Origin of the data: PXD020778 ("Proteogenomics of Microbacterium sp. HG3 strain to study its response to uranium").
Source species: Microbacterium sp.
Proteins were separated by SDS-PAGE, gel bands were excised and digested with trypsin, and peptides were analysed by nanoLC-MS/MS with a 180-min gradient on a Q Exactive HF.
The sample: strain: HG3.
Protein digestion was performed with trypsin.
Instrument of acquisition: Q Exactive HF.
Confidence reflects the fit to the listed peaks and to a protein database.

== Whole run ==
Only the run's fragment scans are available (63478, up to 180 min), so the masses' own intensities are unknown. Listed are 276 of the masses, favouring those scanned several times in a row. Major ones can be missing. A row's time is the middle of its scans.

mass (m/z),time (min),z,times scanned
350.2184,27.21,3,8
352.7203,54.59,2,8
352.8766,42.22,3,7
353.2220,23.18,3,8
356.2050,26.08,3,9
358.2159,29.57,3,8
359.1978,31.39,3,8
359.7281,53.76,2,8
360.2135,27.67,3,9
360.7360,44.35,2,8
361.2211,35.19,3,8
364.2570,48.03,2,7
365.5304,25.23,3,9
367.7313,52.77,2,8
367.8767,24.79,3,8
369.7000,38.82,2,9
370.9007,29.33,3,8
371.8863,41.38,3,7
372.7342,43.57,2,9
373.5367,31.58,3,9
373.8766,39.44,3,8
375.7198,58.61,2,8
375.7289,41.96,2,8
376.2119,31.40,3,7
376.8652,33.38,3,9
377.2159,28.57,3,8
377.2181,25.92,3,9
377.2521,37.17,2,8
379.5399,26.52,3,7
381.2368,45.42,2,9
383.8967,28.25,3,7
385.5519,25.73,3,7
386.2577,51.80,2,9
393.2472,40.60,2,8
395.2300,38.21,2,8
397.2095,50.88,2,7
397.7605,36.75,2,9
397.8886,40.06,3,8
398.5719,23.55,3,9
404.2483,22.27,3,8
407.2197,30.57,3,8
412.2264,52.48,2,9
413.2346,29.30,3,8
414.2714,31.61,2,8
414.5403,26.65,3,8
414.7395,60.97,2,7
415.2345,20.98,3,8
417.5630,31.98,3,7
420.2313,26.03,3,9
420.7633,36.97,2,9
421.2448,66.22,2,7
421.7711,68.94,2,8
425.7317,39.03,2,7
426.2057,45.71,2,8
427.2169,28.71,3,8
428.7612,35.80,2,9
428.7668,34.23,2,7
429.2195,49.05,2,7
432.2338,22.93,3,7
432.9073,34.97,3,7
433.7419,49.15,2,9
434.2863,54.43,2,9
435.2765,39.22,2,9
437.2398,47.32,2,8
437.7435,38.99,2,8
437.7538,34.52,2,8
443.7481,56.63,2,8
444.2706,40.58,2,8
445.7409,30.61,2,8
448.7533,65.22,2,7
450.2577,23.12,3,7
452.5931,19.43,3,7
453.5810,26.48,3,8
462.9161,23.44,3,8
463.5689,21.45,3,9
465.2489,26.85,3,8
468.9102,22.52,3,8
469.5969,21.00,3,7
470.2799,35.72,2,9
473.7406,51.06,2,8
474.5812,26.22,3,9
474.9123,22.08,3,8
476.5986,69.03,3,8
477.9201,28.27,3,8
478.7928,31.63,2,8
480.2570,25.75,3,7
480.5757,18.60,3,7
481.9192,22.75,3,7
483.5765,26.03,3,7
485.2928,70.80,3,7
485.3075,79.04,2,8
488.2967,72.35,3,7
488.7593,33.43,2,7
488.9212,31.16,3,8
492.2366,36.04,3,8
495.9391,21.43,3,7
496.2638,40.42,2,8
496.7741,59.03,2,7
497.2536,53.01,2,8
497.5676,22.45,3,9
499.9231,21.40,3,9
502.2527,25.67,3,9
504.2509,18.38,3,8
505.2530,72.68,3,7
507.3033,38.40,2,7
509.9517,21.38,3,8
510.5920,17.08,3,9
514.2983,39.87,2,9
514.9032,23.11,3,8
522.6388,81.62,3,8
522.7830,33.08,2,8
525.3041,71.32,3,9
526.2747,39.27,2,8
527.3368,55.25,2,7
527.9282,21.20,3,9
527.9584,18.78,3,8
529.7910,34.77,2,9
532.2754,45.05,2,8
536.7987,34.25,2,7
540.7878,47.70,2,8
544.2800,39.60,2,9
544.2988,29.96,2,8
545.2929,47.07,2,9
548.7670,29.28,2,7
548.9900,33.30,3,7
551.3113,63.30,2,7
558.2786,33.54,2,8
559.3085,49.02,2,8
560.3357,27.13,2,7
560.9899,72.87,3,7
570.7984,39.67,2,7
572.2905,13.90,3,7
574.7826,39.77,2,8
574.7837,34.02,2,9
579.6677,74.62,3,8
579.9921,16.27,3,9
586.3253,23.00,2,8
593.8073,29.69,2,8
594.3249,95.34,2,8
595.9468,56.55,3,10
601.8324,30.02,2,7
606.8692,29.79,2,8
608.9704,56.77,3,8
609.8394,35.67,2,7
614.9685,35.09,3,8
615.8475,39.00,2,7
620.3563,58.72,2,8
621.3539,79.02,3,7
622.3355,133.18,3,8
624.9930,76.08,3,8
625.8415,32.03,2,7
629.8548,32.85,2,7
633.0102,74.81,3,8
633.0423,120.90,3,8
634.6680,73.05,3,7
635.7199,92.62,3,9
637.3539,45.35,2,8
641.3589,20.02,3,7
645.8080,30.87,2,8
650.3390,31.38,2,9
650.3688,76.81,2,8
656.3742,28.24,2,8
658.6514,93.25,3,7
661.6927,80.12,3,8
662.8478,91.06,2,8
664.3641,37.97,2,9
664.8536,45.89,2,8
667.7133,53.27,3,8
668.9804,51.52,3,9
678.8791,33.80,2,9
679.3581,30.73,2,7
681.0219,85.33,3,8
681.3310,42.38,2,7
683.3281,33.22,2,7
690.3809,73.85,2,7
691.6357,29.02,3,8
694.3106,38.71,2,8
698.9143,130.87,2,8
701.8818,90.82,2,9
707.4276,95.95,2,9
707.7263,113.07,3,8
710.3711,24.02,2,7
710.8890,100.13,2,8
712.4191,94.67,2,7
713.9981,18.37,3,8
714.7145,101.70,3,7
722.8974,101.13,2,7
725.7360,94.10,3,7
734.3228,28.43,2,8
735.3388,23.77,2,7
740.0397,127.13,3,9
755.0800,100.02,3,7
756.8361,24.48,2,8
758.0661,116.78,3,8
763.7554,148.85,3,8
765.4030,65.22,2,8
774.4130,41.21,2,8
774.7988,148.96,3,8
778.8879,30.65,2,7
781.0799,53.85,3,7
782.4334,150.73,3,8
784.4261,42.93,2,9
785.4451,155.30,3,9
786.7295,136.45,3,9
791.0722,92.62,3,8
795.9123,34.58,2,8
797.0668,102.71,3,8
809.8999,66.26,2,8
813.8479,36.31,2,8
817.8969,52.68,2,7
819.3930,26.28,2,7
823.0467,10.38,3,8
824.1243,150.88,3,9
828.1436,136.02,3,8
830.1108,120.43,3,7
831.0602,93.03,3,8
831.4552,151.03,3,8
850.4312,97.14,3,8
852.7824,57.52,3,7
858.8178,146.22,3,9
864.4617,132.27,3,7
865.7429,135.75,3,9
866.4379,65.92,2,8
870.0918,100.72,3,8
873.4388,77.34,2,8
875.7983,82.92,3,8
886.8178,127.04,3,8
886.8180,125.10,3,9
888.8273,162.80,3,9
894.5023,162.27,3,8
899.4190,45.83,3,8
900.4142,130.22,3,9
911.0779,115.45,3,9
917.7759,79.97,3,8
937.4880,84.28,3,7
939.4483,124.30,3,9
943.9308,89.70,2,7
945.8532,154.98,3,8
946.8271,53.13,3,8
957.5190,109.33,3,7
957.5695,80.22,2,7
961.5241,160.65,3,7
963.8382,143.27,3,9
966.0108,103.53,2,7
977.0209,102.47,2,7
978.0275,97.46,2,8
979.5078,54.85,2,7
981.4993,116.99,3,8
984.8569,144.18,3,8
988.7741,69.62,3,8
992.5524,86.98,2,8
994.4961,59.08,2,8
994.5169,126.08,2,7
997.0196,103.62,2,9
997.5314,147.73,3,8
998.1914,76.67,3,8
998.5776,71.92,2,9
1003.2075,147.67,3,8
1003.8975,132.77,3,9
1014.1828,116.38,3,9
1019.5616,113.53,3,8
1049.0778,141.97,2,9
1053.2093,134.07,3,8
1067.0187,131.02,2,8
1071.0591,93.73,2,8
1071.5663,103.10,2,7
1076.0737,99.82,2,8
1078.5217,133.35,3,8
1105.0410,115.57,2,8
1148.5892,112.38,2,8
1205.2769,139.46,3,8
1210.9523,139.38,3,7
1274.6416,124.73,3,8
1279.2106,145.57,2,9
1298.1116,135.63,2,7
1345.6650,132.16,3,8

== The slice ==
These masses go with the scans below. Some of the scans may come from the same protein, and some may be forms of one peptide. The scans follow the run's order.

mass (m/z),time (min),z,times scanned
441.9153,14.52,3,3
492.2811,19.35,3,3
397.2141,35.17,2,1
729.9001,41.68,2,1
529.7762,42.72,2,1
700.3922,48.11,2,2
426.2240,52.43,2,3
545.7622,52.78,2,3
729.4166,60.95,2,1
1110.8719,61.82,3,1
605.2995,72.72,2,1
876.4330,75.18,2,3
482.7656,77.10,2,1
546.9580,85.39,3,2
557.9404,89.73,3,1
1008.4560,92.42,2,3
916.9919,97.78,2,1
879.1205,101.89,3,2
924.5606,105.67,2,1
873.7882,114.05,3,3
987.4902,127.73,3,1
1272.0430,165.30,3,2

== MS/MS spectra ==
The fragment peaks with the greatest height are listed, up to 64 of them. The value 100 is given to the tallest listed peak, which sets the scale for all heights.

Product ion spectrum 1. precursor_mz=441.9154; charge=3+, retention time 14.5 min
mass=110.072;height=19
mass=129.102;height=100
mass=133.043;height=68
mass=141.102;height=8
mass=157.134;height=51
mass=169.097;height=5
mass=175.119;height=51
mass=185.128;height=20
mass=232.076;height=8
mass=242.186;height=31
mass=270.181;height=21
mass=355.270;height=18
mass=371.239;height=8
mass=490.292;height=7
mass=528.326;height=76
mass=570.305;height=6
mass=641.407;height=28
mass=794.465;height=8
Assigned peaks: 175.12 is y1, 371.24 is y3, 490.29 is y9(2+), 570.31 is y10(2+), 185.13 is b2, 794.47 is y7-NH3, 157.13 is a2, 133.04 is C(cam) immonium
Candidate peptides:
1) IAC(cam)PAGQRVPVR | 0.90
Protein: RDD domain-containing protein (MLI01_16180, A0A4Y4BA51, Microbacterium maritypicum)

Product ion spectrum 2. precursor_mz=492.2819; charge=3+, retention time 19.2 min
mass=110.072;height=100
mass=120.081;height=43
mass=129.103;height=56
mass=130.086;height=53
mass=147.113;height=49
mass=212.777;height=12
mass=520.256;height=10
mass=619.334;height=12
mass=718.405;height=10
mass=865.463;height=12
Assigned peaks: 147.11 is y1, 520.26 is b4, 619.33 is b5, 718.41 is b6, 865.46 is b7, 129.10 is y1-H2O, 130.09 is y1-NH3, 110.07 is H immonium, 120.08 is F immonium
Candidate peptides:
1) HRPEVVFHAAALK | 0.90

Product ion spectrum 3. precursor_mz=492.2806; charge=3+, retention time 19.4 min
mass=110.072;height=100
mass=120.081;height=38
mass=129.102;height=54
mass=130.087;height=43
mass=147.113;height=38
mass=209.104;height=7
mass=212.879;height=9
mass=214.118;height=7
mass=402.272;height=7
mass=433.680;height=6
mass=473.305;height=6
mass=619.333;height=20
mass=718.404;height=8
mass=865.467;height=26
Same precursor as scan 2 and at about the same time. The peaks in common include scan 2's b5, b6, b7 and y1.
Assigned peaks: 147.11 is y1, 402.27 is y4, 473.31 is y5, 619.33 is b5, 718.40 is b6, 865.47 is b7, 129.10 is y1-H2O, 130.09 is y1-NH3, 209.10 is int(HA), 214.12 is int(AAA), 110.07 is H immonium, 120.08 is F immonium
Candidate peptides:
1) HRPEVVFHAAALK | 0.99

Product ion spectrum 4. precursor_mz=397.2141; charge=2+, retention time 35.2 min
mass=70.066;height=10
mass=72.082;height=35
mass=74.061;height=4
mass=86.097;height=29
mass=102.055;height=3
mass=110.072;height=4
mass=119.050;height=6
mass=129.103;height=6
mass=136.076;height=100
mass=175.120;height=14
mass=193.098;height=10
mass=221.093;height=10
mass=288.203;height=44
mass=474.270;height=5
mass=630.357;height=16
Assigned peaks: 175.12 is y1, 288.20 is y2, 474.27 is y4, 630.36 is y6, 221.09 is b2, 193.10 is a2, 72.08 is V immonium, 86.10 is L/I immonium, 136.08 is Y immonium
Candidate peptides:
1) YGVADLR | 0.99
Protein: Prolyl oligopeptidase family serine peptidase (NMQ05_06540, A0ACD4B934, Microbacterium maritypicum)

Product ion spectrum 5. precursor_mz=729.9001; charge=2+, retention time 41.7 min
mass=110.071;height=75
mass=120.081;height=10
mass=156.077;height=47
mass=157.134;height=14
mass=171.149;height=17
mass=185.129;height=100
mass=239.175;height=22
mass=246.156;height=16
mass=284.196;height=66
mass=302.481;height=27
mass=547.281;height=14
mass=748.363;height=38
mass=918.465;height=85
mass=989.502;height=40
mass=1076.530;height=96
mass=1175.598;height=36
Assigned peaks: 547.28 is y5, 748.36 is y7, 918.47 is y9, 989.50 is y10, 1076.53 is y11, 1175.60 is y12, 185.13 is b2, 284.20 is b3, 157.13 is a2
Candidate peptides:
1) IAVVSAGLSNPSSTR | 0.99

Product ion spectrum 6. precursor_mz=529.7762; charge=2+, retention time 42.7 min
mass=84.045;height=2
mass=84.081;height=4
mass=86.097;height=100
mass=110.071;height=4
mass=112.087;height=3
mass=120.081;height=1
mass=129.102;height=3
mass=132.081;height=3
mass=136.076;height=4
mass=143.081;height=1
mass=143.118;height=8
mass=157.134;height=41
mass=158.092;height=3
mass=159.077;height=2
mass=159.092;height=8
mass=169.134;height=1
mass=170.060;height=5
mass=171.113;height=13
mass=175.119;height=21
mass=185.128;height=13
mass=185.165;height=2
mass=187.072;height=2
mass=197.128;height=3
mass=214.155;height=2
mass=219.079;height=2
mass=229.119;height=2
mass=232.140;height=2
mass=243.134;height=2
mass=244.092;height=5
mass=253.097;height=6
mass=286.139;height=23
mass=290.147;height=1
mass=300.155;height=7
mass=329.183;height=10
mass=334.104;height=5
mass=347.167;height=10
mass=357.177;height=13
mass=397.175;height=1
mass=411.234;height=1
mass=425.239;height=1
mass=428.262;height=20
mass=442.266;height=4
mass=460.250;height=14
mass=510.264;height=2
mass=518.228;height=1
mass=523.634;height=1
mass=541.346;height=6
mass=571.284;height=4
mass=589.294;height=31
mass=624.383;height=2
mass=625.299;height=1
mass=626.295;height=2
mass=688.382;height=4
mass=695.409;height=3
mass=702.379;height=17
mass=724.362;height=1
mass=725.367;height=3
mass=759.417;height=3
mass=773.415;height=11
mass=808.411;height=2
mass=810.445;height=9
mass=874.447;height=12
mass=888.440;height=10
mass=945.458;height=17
Assigned peaks: 175.12 is y1, 290.15 is y2, 347.17 is y3, 460.25 is y4, 589.29 is y5, 702.38 is y6, 773.42 is y7, 888.44 is y8, 945.46 is y9, 171.11 is b2, 286.14 is b3, 357.18 is b4, 158.09 is y1-NH3, 571.28 is y5-H2O, 143.12 is a2, 329.18 is a4, 159.08 is int(DA-CO), 187.07 is int(DA), 243.13 is int(IE), 244.09 is int(GDA), 84.05 is E-H2O immonium, 86.10 is L/I immonium, 112.09 is R-NH3 immonium
Candidate peptides:
1) LGDAIEIGDR | 0.70
2) LGDALEIGDR | 0.30
Protein: RDD domain-containing protein (MLI01_16180, A0A4Y4BA51, Microbacterium maritypicum)
Probably mixed in: AIDAM(ox)IPVGR (2+), giving 185.13 is b2, 232.14 is y2, 300.16 is b3, 428.26 is y4, 518.23 is b5, 541.35 is y5, 688.38 is y6, 759.42 is y7, 874.45 is y8

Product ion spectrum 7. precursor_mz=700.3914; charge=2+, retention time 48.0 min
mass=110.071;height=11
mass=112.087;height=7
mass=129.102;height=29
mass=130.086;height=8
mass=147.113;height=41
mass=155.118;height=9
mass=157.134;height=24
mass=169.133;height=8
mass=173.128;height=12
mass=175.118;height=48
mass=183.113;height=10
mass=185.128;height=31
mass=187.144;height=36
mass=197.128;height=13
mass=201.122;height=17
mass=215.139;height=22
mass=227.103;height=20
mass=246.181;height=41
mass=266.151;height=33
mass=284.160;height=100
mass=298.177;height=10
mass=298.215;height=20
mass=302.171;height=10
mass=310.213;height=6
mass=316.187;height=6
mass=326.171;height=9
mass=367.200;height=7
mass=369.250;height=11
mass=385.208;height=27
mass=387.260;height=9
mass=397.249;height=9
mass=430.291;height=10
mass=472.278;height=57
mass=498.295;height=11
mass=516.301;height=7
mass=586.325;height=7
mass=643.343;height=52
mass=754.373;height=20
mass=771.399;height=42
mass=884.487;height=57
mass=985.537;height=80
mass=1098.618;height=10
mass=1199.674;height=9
Assigned peaks: 147.11 is y1, 246.18 is y2, 472.28 is y4, 586.33 is y5, 643.34 is y6, 771.40 is y7, 884.49 is y8, 985.54 is y9, 1098.62 is y10, 1199.67 is y11, 201.12 is b2, 302.17 is b3, 516.30 is b5, 129.10 is y1-H2O, 130.09 is y1-NH3, 754.37 is y7-NH3, 183.11 is b2-H2O, 284.16 is b3-H2O, 397.25 is b4-H2O, 498.30 is b5-H2O, 173.13 is a2, 187.14 is int(TL-CO), 197.13 is int(TL-H2O), 215.14 is int(TL), 227.10 is int(PE), 298.18 is int(TLT-H2O), 316.19 is int(TLT), 326.17 is int(PEV)
Candidate peptides:
1) LSTLTLQGNPEVK | 0.99

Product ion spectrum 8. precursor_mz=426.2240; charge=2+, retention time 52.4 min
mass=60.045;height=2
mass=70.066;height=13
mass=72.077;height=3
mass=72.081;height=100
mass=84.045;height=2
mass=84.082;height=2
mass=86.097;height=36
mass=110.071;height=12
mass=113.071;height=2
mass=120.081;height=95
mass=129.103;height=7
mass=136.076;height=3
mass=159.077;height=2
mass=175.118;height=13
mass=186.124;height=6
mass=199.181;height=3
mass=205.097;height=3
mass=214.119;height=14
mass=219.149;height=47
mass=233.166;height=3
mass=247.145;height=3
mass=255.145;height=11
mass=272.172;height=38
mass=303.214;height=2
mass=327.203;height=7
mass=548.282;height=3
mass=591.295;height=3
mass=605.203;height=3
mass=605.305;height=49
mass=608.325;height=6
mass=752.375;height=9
Assigned peaks: 175.12 is y1, 272.17 is y2, 548.28 is y4, 605.31 is y5, 752.38 is y6, 247.15 is b2, 255.15 is y2-NH3, 219.15 is a2, 205.10 is int(FG), 70.07 is P immonium, 72.08 is V immonium, 84.05 is E-H2O immonium, 120.08 is F immonium
Candidate peptides:
1) VFGFEPR | 0.99
Protein: Prolyl oligopeptidase family serine peptidase (NMQ05_06540, A0ACD4B934, Microbacterium maritypicum)

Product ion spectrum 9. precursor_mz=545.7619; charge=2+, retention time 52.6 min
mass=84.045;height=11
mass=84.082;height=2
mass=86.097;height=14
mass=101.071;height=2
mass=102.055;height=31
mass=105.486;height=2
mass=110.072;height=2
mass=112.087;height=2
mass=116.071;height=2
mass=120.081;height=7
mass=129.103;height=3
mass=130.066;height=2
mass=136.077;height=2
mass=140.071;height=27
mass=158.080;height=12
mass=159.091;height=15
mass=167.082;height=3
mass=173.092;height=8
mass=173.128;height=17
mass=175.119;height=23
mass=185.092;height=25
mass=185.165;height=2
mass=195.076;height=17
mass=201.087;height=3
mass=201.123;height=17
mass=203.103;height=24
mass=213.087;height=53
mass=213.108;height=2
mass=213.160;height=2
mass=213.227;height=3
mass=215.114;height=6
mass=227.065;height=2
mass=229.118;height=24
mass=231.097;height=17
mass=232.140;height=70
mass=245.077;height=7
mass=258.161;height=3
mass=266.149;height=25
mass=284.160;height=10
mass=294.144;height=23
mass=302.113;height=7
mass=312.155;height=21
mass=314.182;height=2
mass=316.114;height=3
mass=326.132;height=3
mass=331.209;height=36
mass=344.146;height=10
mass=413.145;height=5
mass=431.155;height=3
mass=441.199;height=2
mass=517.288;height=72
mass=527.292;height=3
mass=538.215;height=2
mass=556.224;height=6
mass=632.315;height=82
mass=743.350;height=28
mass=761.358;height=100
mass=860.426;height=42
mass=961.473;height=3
Assigned peaks: 175.12 is y1, 232.14 is y2, 331.21 is y3, 517.29 is y4, 632.32 is y5, 761.36 is y6, 860.43 is y7, 961.47 is y8, 231.10 is b2, 215.11 is y2-NH3, 314.18 is y3-NH3, 743.35 is y6-H2O, 213.09 is b2-H2O, 312.16 is b3-H2O, 441.20 is b4-H2O, 556.22 is b5-H2O, 102.06 is a1, 203.10 is a2, 173.13 is int(TV-CO), 201.12 is int(TV), 227.07 is int(ED-H2O), 229.12 is int(VE), 245.08 is int(ED), 302.11 is int(DW), 326.13 is int(VED-H2O), 344.15 is int(VED), 413.15 is int(EDW-H2O), 431.16 is int(EDW), 84.05 is E-H2O immonium, 112.09 is R-NH3 immonium, 159.09 is W immonium
Candidate peptides:
1) ETVEDWVGR | 0.99

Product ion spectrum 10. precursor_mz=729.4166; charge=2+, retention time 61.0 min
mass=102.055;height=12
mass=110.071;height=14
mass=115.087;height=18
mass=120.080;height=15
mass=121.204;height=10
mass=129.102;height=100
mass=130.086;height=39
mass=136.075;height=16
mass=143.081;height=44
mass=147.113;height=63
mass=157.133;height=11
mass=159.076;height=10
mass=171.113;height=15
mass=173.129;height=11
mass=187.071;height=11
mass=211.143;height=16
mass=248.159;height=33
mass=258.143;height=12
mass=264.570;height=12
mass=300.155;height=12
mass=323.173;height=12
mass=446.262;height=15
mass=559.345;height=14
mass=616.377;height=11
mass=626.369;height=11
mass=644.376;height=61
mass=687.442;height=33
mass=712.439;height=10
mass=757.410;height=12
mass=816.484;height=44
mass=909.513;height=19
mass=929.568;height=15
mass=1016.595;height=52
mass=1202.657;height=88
Assigned peaks: 147.11 is y1, 446.26 is y4, 559.35 is y5, 687.44 is y6, 816.48 is y7, 929.57 is y8, 1016.60 is y9, 1202.66 is y11, 143.08 is b2, 129.10 is y1-H2O, 130.09 is y1-NH3, 258.14 is y2-H2O, 115.09 is a2, 159.08 is int(GE-CO), 171.11 is int(IG), 187.07 is int(GE), 300.16 is int(IGE), 102.06 is E immonium
Candidate peptides:
1) AAIGESLEKLGLEK | 0.99

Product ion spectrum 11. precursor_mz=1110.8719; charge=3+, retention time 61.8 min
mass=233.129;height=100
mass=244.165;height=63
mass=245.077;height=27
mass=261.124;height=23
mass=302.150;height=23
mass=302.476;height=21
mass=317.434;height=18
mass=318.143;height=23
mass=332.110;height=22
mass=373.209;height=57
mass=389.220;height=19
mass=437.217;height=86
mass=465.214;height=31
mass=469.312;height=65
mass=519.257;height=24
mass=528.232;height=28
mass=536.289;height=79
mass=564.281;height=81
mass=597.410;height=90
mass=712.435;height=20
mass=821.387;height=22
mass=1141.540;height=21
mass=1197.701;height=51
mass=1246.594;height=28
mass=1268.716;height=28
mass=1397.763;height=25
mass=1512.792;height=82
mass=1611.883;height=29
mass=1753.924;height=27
Assigned peaks: 244.17 is y2, 469.31 is y4, 597.41 is y5, 712.44 is y6, 1268.72 is y12, 1397.76 is y13, 1512.79 is y14, 1753.92 is y17, 302.15 is b3, 465.21 is b4, 564.28 is b5, 821.39 is b7, 437.22 is a4, 536.29 is a5, 233.13 is int(PY-CO), 245.08 is int(ED), 261.12 is int(PY), 318.14 is int(GPY), 332.11 is int(SED), 528.23 is int(PVSED)
Candidate peptides:
1) FGPYVQENDPVSEDAAVDEATGEVVDKPKPK | 0.99

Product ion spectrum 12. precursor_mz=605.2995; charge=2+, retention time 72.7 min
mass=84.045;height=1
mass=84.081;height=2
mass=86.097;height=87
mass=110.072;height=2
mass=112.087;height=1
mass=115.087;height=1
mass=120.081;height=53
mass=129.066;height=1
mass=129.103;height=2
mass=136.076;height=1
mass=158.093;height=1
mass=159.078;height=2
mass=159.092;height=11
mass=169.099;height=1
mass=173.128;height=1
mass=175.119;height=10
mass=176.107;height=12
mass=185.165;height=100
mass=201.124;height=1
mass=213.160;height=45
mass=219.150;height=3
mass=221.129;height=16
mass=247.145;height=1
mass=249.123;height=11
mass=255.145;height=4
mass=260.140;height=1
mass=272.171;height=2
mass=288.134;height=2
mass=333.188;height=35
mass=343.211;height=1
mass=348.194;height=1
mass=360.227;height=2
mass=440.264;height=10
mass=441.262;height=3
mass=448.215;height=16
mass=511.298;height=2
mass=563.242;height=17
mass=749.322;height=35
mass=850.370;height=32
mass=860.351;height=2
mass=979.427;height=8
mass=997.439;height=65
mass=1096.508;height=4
Assigned peaks: 175.12 is y1, 333.19 is y3, 448.22 is y4, 563.24 is y5, 749.32 is y6, 850.37 is y7, 997.44 is y8, 1096.51 is y9, 213.16 is b2, 360.23 is b3, 158.09 is y1-NH3, 979.43 is y8-H2O, 185.17 is a2, 159.08 is int(GT), 219.15 is int(VF-CO), 221.13 is int(FT-CO), 247.15 is int(VF), 249.12 is int(FT), 260.14 is int(TW-CO), 288.13 is int(TW), 348.19 is int(VFT), 86.10 is L/I immonium, 112.09 is R-NH3 immonium, 120.08 is F immonium, 159.09 is W immonium
Candidate peptides:
1) LVFTWDDGTR | 0.99
Protein: RDD domain-containing protein (MLI01_16180, A0A4Y4BA51, Microbacterium maritypicum)

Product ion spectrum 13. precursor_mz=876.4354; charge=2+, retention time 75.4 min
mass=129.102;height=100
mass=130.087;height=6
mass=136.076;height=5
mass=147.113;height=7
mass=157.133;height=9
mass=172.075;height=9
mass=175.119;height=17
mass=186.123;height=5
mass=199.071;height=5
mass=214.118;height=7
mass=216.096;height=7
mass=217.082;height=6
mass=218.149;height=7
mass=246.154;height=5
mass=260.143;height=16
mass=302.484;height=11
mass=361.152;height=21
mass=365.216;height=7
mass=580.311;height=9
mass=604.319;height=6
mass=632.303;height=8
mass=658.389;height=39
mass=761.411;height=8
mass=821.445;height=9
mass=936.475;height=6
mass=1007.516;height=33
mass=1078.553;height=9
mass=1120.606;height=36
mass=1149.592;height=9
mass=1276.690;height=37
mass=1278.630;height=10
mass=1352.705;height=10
Assigned peaks: 147.11 is y1, 218.15 is y2, 365.22 is y3, 580.31 is y6, 821.45 is y8, 936.48 is y9, 1007.52 is y10, 1120.61 is y11, 1276.69 is y13, 217.08 is b2, 129.10 is y1-H2O, 130.09 is y1-NH3, 199.07 is b2-H2O, 216.10 is int(SGA)
Candidate peptides:
1) ESMQGVLADIQSGAFAK | 0.99
Probably mixed in: NVM(ox)IEAASFDPTTIAR (2+), giving 175.12 is y1, 214.12 is b2, 246.15 is y2, 361.15 is b3, 658.39 is y6, 1078.55 is y10, 1149.59 is y11, 1278.63 is y12

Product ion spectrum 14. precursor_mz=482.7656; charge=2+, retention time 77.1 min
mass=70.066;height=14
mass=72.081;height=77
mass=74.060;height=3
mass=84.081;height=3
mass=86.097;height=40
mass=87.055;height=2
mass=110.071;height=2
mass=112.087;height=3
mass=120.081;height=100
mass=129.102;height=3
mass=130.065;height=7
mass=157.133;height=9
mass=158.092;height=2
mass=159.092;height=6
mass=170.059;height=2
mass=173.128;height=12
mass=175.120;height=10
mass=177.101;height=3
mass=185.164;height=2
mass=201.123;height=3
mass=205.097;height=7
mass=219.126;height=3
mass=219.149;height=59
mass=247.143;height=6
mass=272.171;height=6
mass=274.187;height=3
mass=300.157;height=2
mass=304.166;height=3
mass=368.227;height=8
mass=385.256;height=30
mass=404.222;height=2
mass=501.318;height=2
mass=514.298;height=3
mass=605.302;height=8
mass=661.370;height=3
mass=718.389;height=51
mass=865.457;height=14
Relative to scan 8, the neutral mass is about 113.08 Da heavier. The peaks in common include that scan's b2. Moved by the same mass: scan 8's y2 to 385.26 (y3 here), y4 to 661.37 (y5 here), y5 to 718.39 (y6 here), y6 to 865.46 (y7 here).
Assigned peaks: 385.26 is y3, 514.30 is y4, 661.37 is y5, 718.39 is y6, 865.46 is y7, 247.14 is b2, 304.17 is b3, 368.23 is y3-NH3, 219.15 is a2, 177.10 is int(FG-CO), 205.10 is int(FG), 70.07 is P immonium, 72.08 is V immonium, 86.10 is L/I immonium, 112.09 is R-NH3 immonium, 120.08 is F immonium
Candidate peptides:
1) VFGFEPRL | 0.99
Protein: Prolyl oligopeptidase family serine peptidase (NMQ05_06540, A0ACD4B934, Microbacterium maritypicum)

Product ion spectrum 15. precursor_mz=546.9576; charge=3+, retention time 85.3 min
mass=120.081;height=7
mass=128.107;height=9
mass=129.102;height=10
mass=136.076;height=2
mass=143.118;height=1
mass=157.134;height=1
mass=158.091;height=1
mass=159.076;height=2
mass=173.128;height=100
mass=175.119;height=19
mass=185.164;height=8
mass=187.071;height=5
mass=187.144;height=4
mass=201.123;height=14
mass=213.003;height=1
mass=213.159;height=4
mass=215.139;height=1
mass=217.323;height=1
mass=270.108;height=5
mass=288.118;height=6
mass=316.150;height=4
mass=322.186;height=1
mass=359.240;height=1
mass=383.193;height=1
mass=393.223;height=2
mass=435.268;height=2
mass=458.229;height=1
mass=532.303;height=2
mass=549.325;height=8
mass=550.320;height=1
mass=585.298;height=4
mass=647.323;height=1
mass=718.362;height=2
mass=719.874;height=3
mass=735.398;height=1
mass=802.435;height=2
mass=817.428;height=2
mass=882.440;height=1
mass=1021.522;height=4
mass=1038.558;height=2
Assigned peaks: 175.12 is y1, 549.33 is y4, 719.87 is y13(2+), 201.12 is b2, 316.15 is b3, 158.09 is y1-NH3, 532.30 is y4-NH3, 647.32 is y5-NH3, 718.36 is y6-NH3, 817.43 is y7-NH3, 1021.52 is y9-NH3, 173.13 is a2, 159.08 is int(DA-CO), 187.07 is int(DA), 187.14 is int(TL-CO), 215.14 is int(TL), 270.11 is int(DAT-H2O), 288.12 is int(DAT), 120.08 is F immonium
Candidate peptides:
1) TVDATLGFVADAFRR | 0.90

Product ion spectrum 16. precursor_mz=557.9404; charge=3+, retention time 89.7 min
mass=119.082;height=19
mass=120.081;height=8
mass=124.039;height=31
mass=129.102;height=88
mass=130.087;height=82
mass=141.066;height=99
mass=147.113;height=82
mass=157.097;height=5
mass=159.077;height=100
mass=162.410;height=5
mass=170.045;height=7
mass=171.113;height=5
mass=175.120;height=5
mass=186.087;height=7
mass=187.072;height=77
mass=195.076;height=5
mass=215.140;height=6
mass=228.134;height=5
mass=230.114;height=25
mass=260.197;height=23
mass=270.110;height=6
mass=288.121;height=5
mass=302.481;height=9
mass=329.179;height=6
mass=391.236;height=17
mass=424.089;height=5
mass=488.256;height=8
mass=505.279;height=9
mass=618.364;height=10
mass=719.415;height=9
Assigned peaks: none made
Candidate peptides: unknown

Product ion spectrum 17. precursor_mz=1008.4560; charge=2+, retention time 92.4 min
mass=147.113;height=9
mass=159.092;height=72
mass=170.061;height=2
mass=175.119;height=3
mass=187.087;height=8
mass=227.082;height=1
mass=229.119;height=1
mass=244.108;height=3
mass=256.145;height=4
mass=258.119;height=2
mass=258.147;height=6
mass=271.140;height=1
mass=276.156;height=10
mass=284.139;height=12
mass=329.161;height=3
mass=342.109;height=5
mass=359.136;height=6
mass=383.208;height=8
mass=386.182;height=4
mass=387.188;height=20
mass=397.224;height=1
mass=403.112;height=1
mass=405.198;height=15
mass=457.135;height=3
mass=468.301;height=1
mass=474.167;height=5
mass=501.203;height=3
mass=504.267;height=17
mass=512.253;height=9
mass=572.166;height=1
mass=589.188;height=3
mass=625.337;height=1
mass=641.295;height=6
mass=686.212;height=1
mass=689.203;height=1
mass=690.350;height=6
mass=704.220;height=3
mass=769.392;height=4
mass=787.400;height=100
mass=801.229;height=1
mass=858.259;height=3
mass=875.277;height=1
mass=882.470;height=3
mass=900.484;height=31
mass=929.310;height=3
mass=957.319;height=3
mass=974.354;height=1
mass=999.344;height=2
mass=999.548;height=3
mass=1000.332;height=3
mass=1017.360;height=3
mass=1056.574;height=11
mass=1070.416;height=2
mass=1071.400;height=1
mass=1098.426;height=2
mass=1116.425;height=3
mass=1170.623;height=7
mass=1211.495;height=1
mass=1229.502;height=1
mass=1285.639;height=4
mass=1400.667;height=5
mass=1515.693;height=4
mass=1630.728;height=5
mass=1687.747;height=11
Assigned peaks: 147.11 is y1, 276.16 is y2, 405.20 is y3, 504.27 is y4, 690.35 is y5, 787.40 is y6, 900.48 is y7, 999.55 is y8, 1056.57 is y9, 1170.62 is y10, 1285.64 is y11, 1400.67 is y12, 1515.69 is y13, 1630.73 is y14, 1687.75 is y15, 329.16 is b3, 386.18 is b4, 1017.36 is b10, 1116.43 is b11, 1229.50 is b12, 258.15 is y2-H2O, 387.19 is y3-H2O, 769.39 is y6-H2O, 882.47 is y7-H2O, 999.34 is b10-H2O, 1000.33 is b10-NH3, 1211.50 is b12-H2O, 229.12 is int(VE), 244.11 is int(WG), 256.15 is int(PW-CO), 271.14 is int(NGV), 284.14 is int(PW), 359.14 is int(WGD), 383.21 is int(PWV), 397.22 is int(LPW), 403.11 is int(GDDD), 512.25 is int(PWVE), 641.30 is int(PWVEE), 159.09 is W immonium
Candidate peptides:
1) AAWGDDDDNGVLPWVEEK | 0.99

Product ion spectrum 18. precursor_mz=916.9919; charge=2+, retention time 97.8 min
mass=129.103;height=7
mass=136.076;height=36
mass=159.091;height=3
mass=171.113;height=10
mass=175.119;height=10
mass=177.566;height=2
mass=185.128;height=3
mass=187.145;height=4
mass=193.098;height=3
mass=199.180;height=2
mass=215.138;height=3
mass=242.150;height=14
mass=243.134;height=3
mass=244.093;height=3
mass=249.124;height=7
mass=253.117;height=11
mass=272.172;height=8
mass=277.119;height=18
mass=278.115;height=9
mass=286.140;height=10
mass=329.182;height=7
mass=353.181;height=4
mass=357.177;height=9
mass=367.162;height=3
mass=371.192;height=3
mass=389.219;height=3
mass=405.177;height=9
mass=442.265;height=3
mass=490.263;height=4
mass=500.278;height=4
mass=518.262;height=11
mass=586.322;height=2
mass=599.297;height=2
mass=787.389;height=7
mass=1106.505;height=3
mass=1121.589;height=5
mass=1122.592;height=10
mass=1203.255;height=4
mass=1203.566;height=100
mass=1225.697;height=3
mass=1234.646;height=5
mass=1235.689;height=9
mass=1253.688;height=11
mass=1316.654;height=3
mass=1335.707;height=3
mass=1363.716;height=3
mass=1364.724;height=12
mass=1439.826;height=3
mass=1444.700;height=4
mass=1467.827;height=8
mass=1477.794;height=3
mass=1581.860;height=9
Assigned peaks: 253.12 is y2, 367.16 is y4, 1121.59 is y11, 1363.72 is y13, 171.11 is b2, 286.14 is b3, 357.18 is b4, 599.30 is b6, 1335.71 is b13-H2O, 329.18 is a4, 244.09 is int(GDA), 278.12 is int(GGY), 136.08 is Y immonium
Candidate peptides:
1) LGDAIEIGDRIVTIGGYA | 0.65
2) LGDALEIGDRIVTIGGYA | 0.25
Protein: RDD domain-containing protein (MLI01_16180, A0A4Y4BA51, Microbacterium maritypicum)

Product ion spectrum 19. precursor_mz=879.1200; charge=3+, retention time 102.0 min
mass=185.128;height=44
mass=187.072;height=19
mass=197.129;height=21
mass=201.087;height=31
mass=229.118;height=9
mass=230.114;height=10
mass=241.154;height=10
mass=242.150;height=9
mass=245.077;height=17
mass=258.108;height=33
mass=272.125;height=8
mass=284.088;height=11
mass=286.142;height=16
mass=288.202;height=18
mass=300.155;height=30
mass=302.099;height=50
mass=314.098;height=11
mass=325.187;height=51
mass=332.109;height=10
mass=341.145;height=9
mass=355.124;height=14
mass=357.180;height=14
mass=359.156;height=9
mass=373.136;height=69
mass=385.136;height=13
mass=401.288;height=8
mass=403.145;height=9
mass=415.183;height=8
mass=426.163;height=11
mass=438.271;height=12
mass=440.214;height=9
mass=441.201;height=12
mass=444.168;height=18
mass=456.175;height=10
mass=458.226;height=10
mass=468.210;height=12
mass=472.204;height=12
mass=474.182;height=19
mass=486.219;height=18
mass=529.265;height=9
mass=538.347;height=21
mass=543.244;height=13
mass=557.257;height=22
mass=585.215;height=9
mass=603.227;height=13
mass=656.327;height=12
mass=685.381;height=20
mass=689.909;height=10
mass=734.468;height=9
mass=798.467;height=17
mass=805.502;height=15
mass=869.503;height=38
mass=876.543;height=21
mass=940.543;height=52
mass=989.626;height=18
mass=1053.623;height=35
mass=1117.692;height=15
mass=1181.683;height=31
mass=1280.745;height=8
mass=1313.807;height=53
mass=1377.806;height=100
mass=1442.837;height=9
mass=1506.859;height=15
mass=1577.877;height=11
Assigned peaks: 288.20 is y2, 401.29 is y3, 538.35 is y4, 685.38 is y5, 798.47 is y6, 869.50 is y7, 940.54 is y8, 1053.62 is y9, 1181.68 is y10, 1280.75 is y11, 1377.81 is y12, 1506.86 is y13, 1577.88 is y14, 185.13 is b2, 300.16 is b3, 357.18 is b4, 486.22 is b5, 557.26 is b6, 656.33 is b7, 734.47 is y6-CH4SO, 805.50 is y7-CH4SO, 876.54 is y8-CH4SO, 989.63 is y9-CH4SO, 1117.69 is y10-CH4SO, 1313.81 is y12-CH4SO, 468.21 is b5-H2O, 458.23 is a5, 529.27 is a6, 187.07 is int(GE), 197.13 is int(PV), 201.09 is int(EA), 229.12 is int(LD), 230.11 is int(SAA), 242.15 is int(QL), 245.08 is int(DE), 258.11 is int(GEA), 272.13 is int(AAE), 284.09 is int(DGE-H2O), 286.14 is int(LDG), 302.10 is int(DGE), 314.10 is int(DES-H2O), 325.19 is int(PVQ), 332.11 is int(DES), 359.16 is int(ESAA), 373.14 is int(DGEA), 403.15 is int(DESA), 415.18 is int(LDGE), 438.27 is int(PVQL)
Candidate peptides:
1) ALDGEAVDESAAEPVQLAALM(ox)HLLR | 0.90
2) ALDGEAVEESAGEPVQLAALM(ox)HLLR | 0.10

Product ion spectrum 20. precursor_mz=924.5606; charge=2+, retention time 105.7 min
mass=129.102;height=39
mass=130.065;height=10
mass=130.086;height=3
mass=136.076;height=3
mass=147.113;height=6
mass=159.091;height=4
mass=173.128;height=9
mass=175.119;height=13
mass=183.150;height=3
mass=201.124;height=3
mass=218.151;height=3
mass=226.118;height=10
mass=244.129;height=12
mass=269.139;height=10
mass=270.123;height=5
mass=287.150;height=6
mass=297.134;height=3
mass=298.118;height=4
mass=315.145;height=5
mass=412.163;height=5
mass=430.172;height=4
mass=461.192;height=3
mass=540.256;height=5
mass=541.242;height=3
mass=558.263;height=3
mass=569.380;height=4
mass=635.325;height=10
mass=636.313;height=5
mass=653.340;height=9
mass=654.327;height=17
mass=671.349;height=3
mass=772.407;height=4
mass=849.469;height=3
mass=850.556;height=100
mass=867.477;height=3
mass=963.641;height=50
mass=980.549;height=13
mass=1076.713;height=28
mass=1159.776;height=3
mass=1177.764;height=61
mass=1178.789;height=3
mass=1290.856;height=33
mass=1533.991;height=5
Assigned peaks: 175.12 is y1, 569.38 is y5, 850.56 is y8, 963.64 is y9, 1076.71 is y10, 1177.76 is y11, 1290.86 is y12, 1533.99 is y14, 315.15 is b2, 430.17 is b3, 558.26 is b4, 671.35 is b5, 772.41 is b6, 1159.78 is y11-H2O, 297.13 is b2-H2O, 298.12 is b2-NH3, 412.16 is b3-H2O, 540.26 is b4-H2O, 541.24 is b4-NH3, 653.34 is b5-H2O, 654.33 is b5-NH3, 867.48 is b7-H2O, 980.55 is b8-H2O, 287.15 is a2, 244.13 is int(DK), 159.09 is W immonium
Candidate peptides:
1) QWDKLTILPIAPLLAR | 0.99

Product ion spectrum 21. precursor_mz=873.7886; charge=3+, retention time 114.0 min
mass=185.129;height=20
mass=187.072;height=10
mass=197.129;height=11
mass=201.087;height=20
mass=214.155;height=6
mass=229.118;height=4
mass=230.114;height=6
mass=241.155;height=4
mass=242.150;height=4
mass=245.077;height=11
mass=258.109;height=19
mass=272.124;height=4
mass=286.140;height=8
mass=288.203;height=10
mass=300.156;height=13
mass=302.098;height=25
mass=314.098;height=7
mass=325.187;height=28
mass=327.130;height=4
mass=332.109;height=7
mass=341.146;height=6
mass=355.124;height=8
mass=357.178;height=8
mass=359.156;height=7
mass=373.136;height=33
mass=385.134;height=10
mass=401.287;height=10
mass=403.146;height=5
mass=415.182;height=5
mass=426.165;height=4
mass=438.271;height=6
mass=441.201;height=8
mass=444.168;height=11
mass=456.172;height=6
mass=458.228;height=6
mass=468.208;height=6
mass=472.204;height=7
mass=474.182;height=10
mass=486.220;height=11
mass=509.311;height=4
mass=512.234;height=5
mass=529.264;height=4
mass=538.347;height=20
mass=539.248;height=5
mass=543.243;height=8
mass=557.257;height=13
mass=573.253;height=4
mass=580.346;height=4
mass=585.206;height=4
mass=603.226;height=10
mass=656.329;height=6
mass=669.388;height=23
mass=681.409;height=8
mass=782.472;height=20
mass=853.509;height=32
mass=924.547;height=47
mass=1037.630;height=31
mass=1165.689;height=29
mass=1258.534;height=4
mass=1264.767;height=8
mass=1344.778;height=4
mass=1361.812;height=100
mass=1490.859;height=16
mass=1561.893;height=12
Relative to scan 19, this peptide measures about 15.99 Da lighter. Recurring here: that scan's b3, b4, b5, b6, b7, y2, y3 and y4. Shifted by that mass: scan 19's y5 to 669.39, y6 to 782.47, y7 to 853.51, y8 to 924.55, y9 to 1037.63.
Assigned peaks: 288.20 is y2, 401.29 is y3, 538.35 is y4, 669.39 is y5, 782.47 is y6, 853.51 is y7, 924.55 is y8, 1037.63 is y9, 1165.69 is y10, 1264.77 is y11, 1361.81 is y12, 681.41 is y12(2+), 1490.86 is y13, 1561.89 is y14, 185.13 is b2, 300.16 is b3, 357.18 is b4, 486.22 is b5, 557.26 is b6, 656.33 is b7, 1344.78 is y12-NH3, 468.21 is b5-H2O, 539.25 is b6-H2O, 458.23 is a5, 529.26 is a6, 187.07 is int(GE), 197.13 is int(PV), 201.09 is int(EA), 214.16 is int(QL-CO), 229.12 is int(LD), 230.11 is int(SAA), 242.15 is int(QL), 245.08 is int(DE), 258.11 is int(GEA), 272.12 is int(AAE), 286.14 is int(LDG), 302.10 is int(DGE), 314.10 is int(DES-H2O), 325.19 is int(PVQ), 332.11 is int(DES), 359.16 is int(ESAA), 373.14 is int(DGEA), 403.15 is int(DESA), 415.18 is int(LDGE), 438.27 is int(PVQL), 509.31 is int(PVQLA), 580.35 is int(PVQLAA)
Candidate peptides:
1) ALDGEAVDESAAEPVQLAALMHLLR | 0.95

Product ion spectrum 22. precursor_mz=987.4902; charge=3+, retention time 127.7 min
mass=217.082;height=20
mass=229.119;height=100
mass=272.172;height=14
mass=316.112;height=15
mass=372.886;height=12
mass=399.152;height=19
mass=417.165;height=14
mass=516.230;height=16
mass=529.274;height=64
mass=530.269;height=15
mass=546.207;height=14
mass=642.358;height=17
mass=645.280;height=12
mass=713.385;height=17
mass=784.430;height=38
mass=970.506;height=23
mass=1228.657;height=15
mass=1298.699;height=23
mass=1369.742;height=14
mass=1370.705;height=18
Assigned peaks: 529.27 is y5, 642.36 is y6, 713.39 is y7, 784.43 is y8, 970.51 is y9, 1298.70 is y12, 1369.74 is y13, 229.12 is b2, 516.23 is b5, 645.28 is b6, 217.08 is int(TD), 316.11 is int(DAE), 417.17 is int(ETDA)
Candidate peptides:
1) VETDAELDGIFSAATAAAEKWAALPAADR | 0.90

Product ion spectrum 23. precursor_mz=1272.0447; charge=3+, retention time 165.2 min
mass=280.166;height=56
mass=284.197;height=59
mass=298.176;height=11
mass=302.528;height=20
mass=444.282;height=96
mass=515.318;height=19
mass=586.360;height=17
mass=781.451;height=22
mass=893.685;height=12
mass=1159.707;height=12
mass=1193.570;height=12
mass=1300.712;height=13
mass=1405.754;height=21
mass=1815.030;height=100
Assigned peaks: 444.28 is y4, 515.32 is y5, 586.36 is y6, 1159.71 is y11, 1815.03 is y17, 284.20 is b3, 781.45 is b8, 1405.75 is b15, 280.17 is int(SPL-H2O), 298.18 is int(SPL)
Candidate peptides:
1) IAVLPDATPIAASANPSPLSIPWGLSDYLALLAAPLSK | 0.60
2) other | 0.40

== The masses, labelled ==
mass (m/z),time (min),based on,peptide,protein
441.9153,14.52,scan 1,IAC(cam)PAGQRVPVR,RDD domain-containing protein (A0A4Y4BA51)
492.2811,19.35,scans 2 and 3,HRPEVVFHAAALK,-
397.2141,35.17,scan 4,YGVADLR,Prolyl oligopeptidase family serine peptidase (A0ACD4B934)
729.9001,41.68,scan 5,IAVVSAGLSNPSSTR,-
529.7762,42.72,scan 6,LGDAIEIGDR (I or L uncertain),RDD domain-containing protein (A0A4Y4BA51)
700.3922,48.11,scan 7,LSTLTLQGNPEVK,-
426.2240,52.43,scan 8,VFGFEPR,Prolyl oligopeptidase family serine peptidase (A0ACD4B934)
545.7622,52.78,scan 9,ETVEDWVGR,-
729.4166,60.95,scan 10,AAIGESLEKLGLEK,-
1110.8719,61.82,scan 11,FGPYVQENDPVSEDAAVDEATGEVVDKPKPK,-
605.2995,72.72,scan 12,LVFTWDDGTR,RDD domain-containing protein (A0A4Y4BA51)
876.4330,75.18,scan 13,ESMQGVLADIQSGAFAK,-
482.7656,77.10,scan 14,VFGFEPRL,Prolyl oligopeptidase family serine peptidase (A0ACD4B934)
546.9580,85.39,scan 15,TVDATLGFVADAFRR,-
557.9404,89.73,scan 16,unassigned,-
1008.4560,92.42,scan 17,AAWGDDDDNGVLPWVEEK,-
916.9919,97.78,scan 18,LGDAIEIGDRIVTIGGYA (I or L uncertain),RDD domain-containing protein (A0A4Y4BA51)
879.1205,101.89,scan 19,ALDGEAVDESAAEPVQLAALM(ox)HLLR,-
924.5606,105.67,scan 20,QWDKLTILPIAPLLAR,-
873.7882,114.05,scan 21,ALDGEAVDESAAEPVQLAALMHLLR,-
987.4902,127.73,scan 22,VETDAELDGIFSAATAAAEKWAALPAADR,-
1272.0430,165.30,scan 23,IAVLPDATPIAASANPSPLSIPWGLSDYLALLAAPLSK (uncertain),-

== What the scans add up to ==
- Scans 1, 6, 12 and 18: 4 peptides of RDD domain-containing protein (MLI01_16180, A0A4Y4BA51, Microbacterium maritypicum). These scans cover residues 318-327 and 392-421 of its 421 residues.
- Scans 4, 8 and 14: 3 peptides of Prolyl oligopeptidase family serine peptidase (NMQ05_06540, A0ACD4B934, Microbacterium maritypicum). These scans cover residues 507-513 and 619-626 of its 626 residues.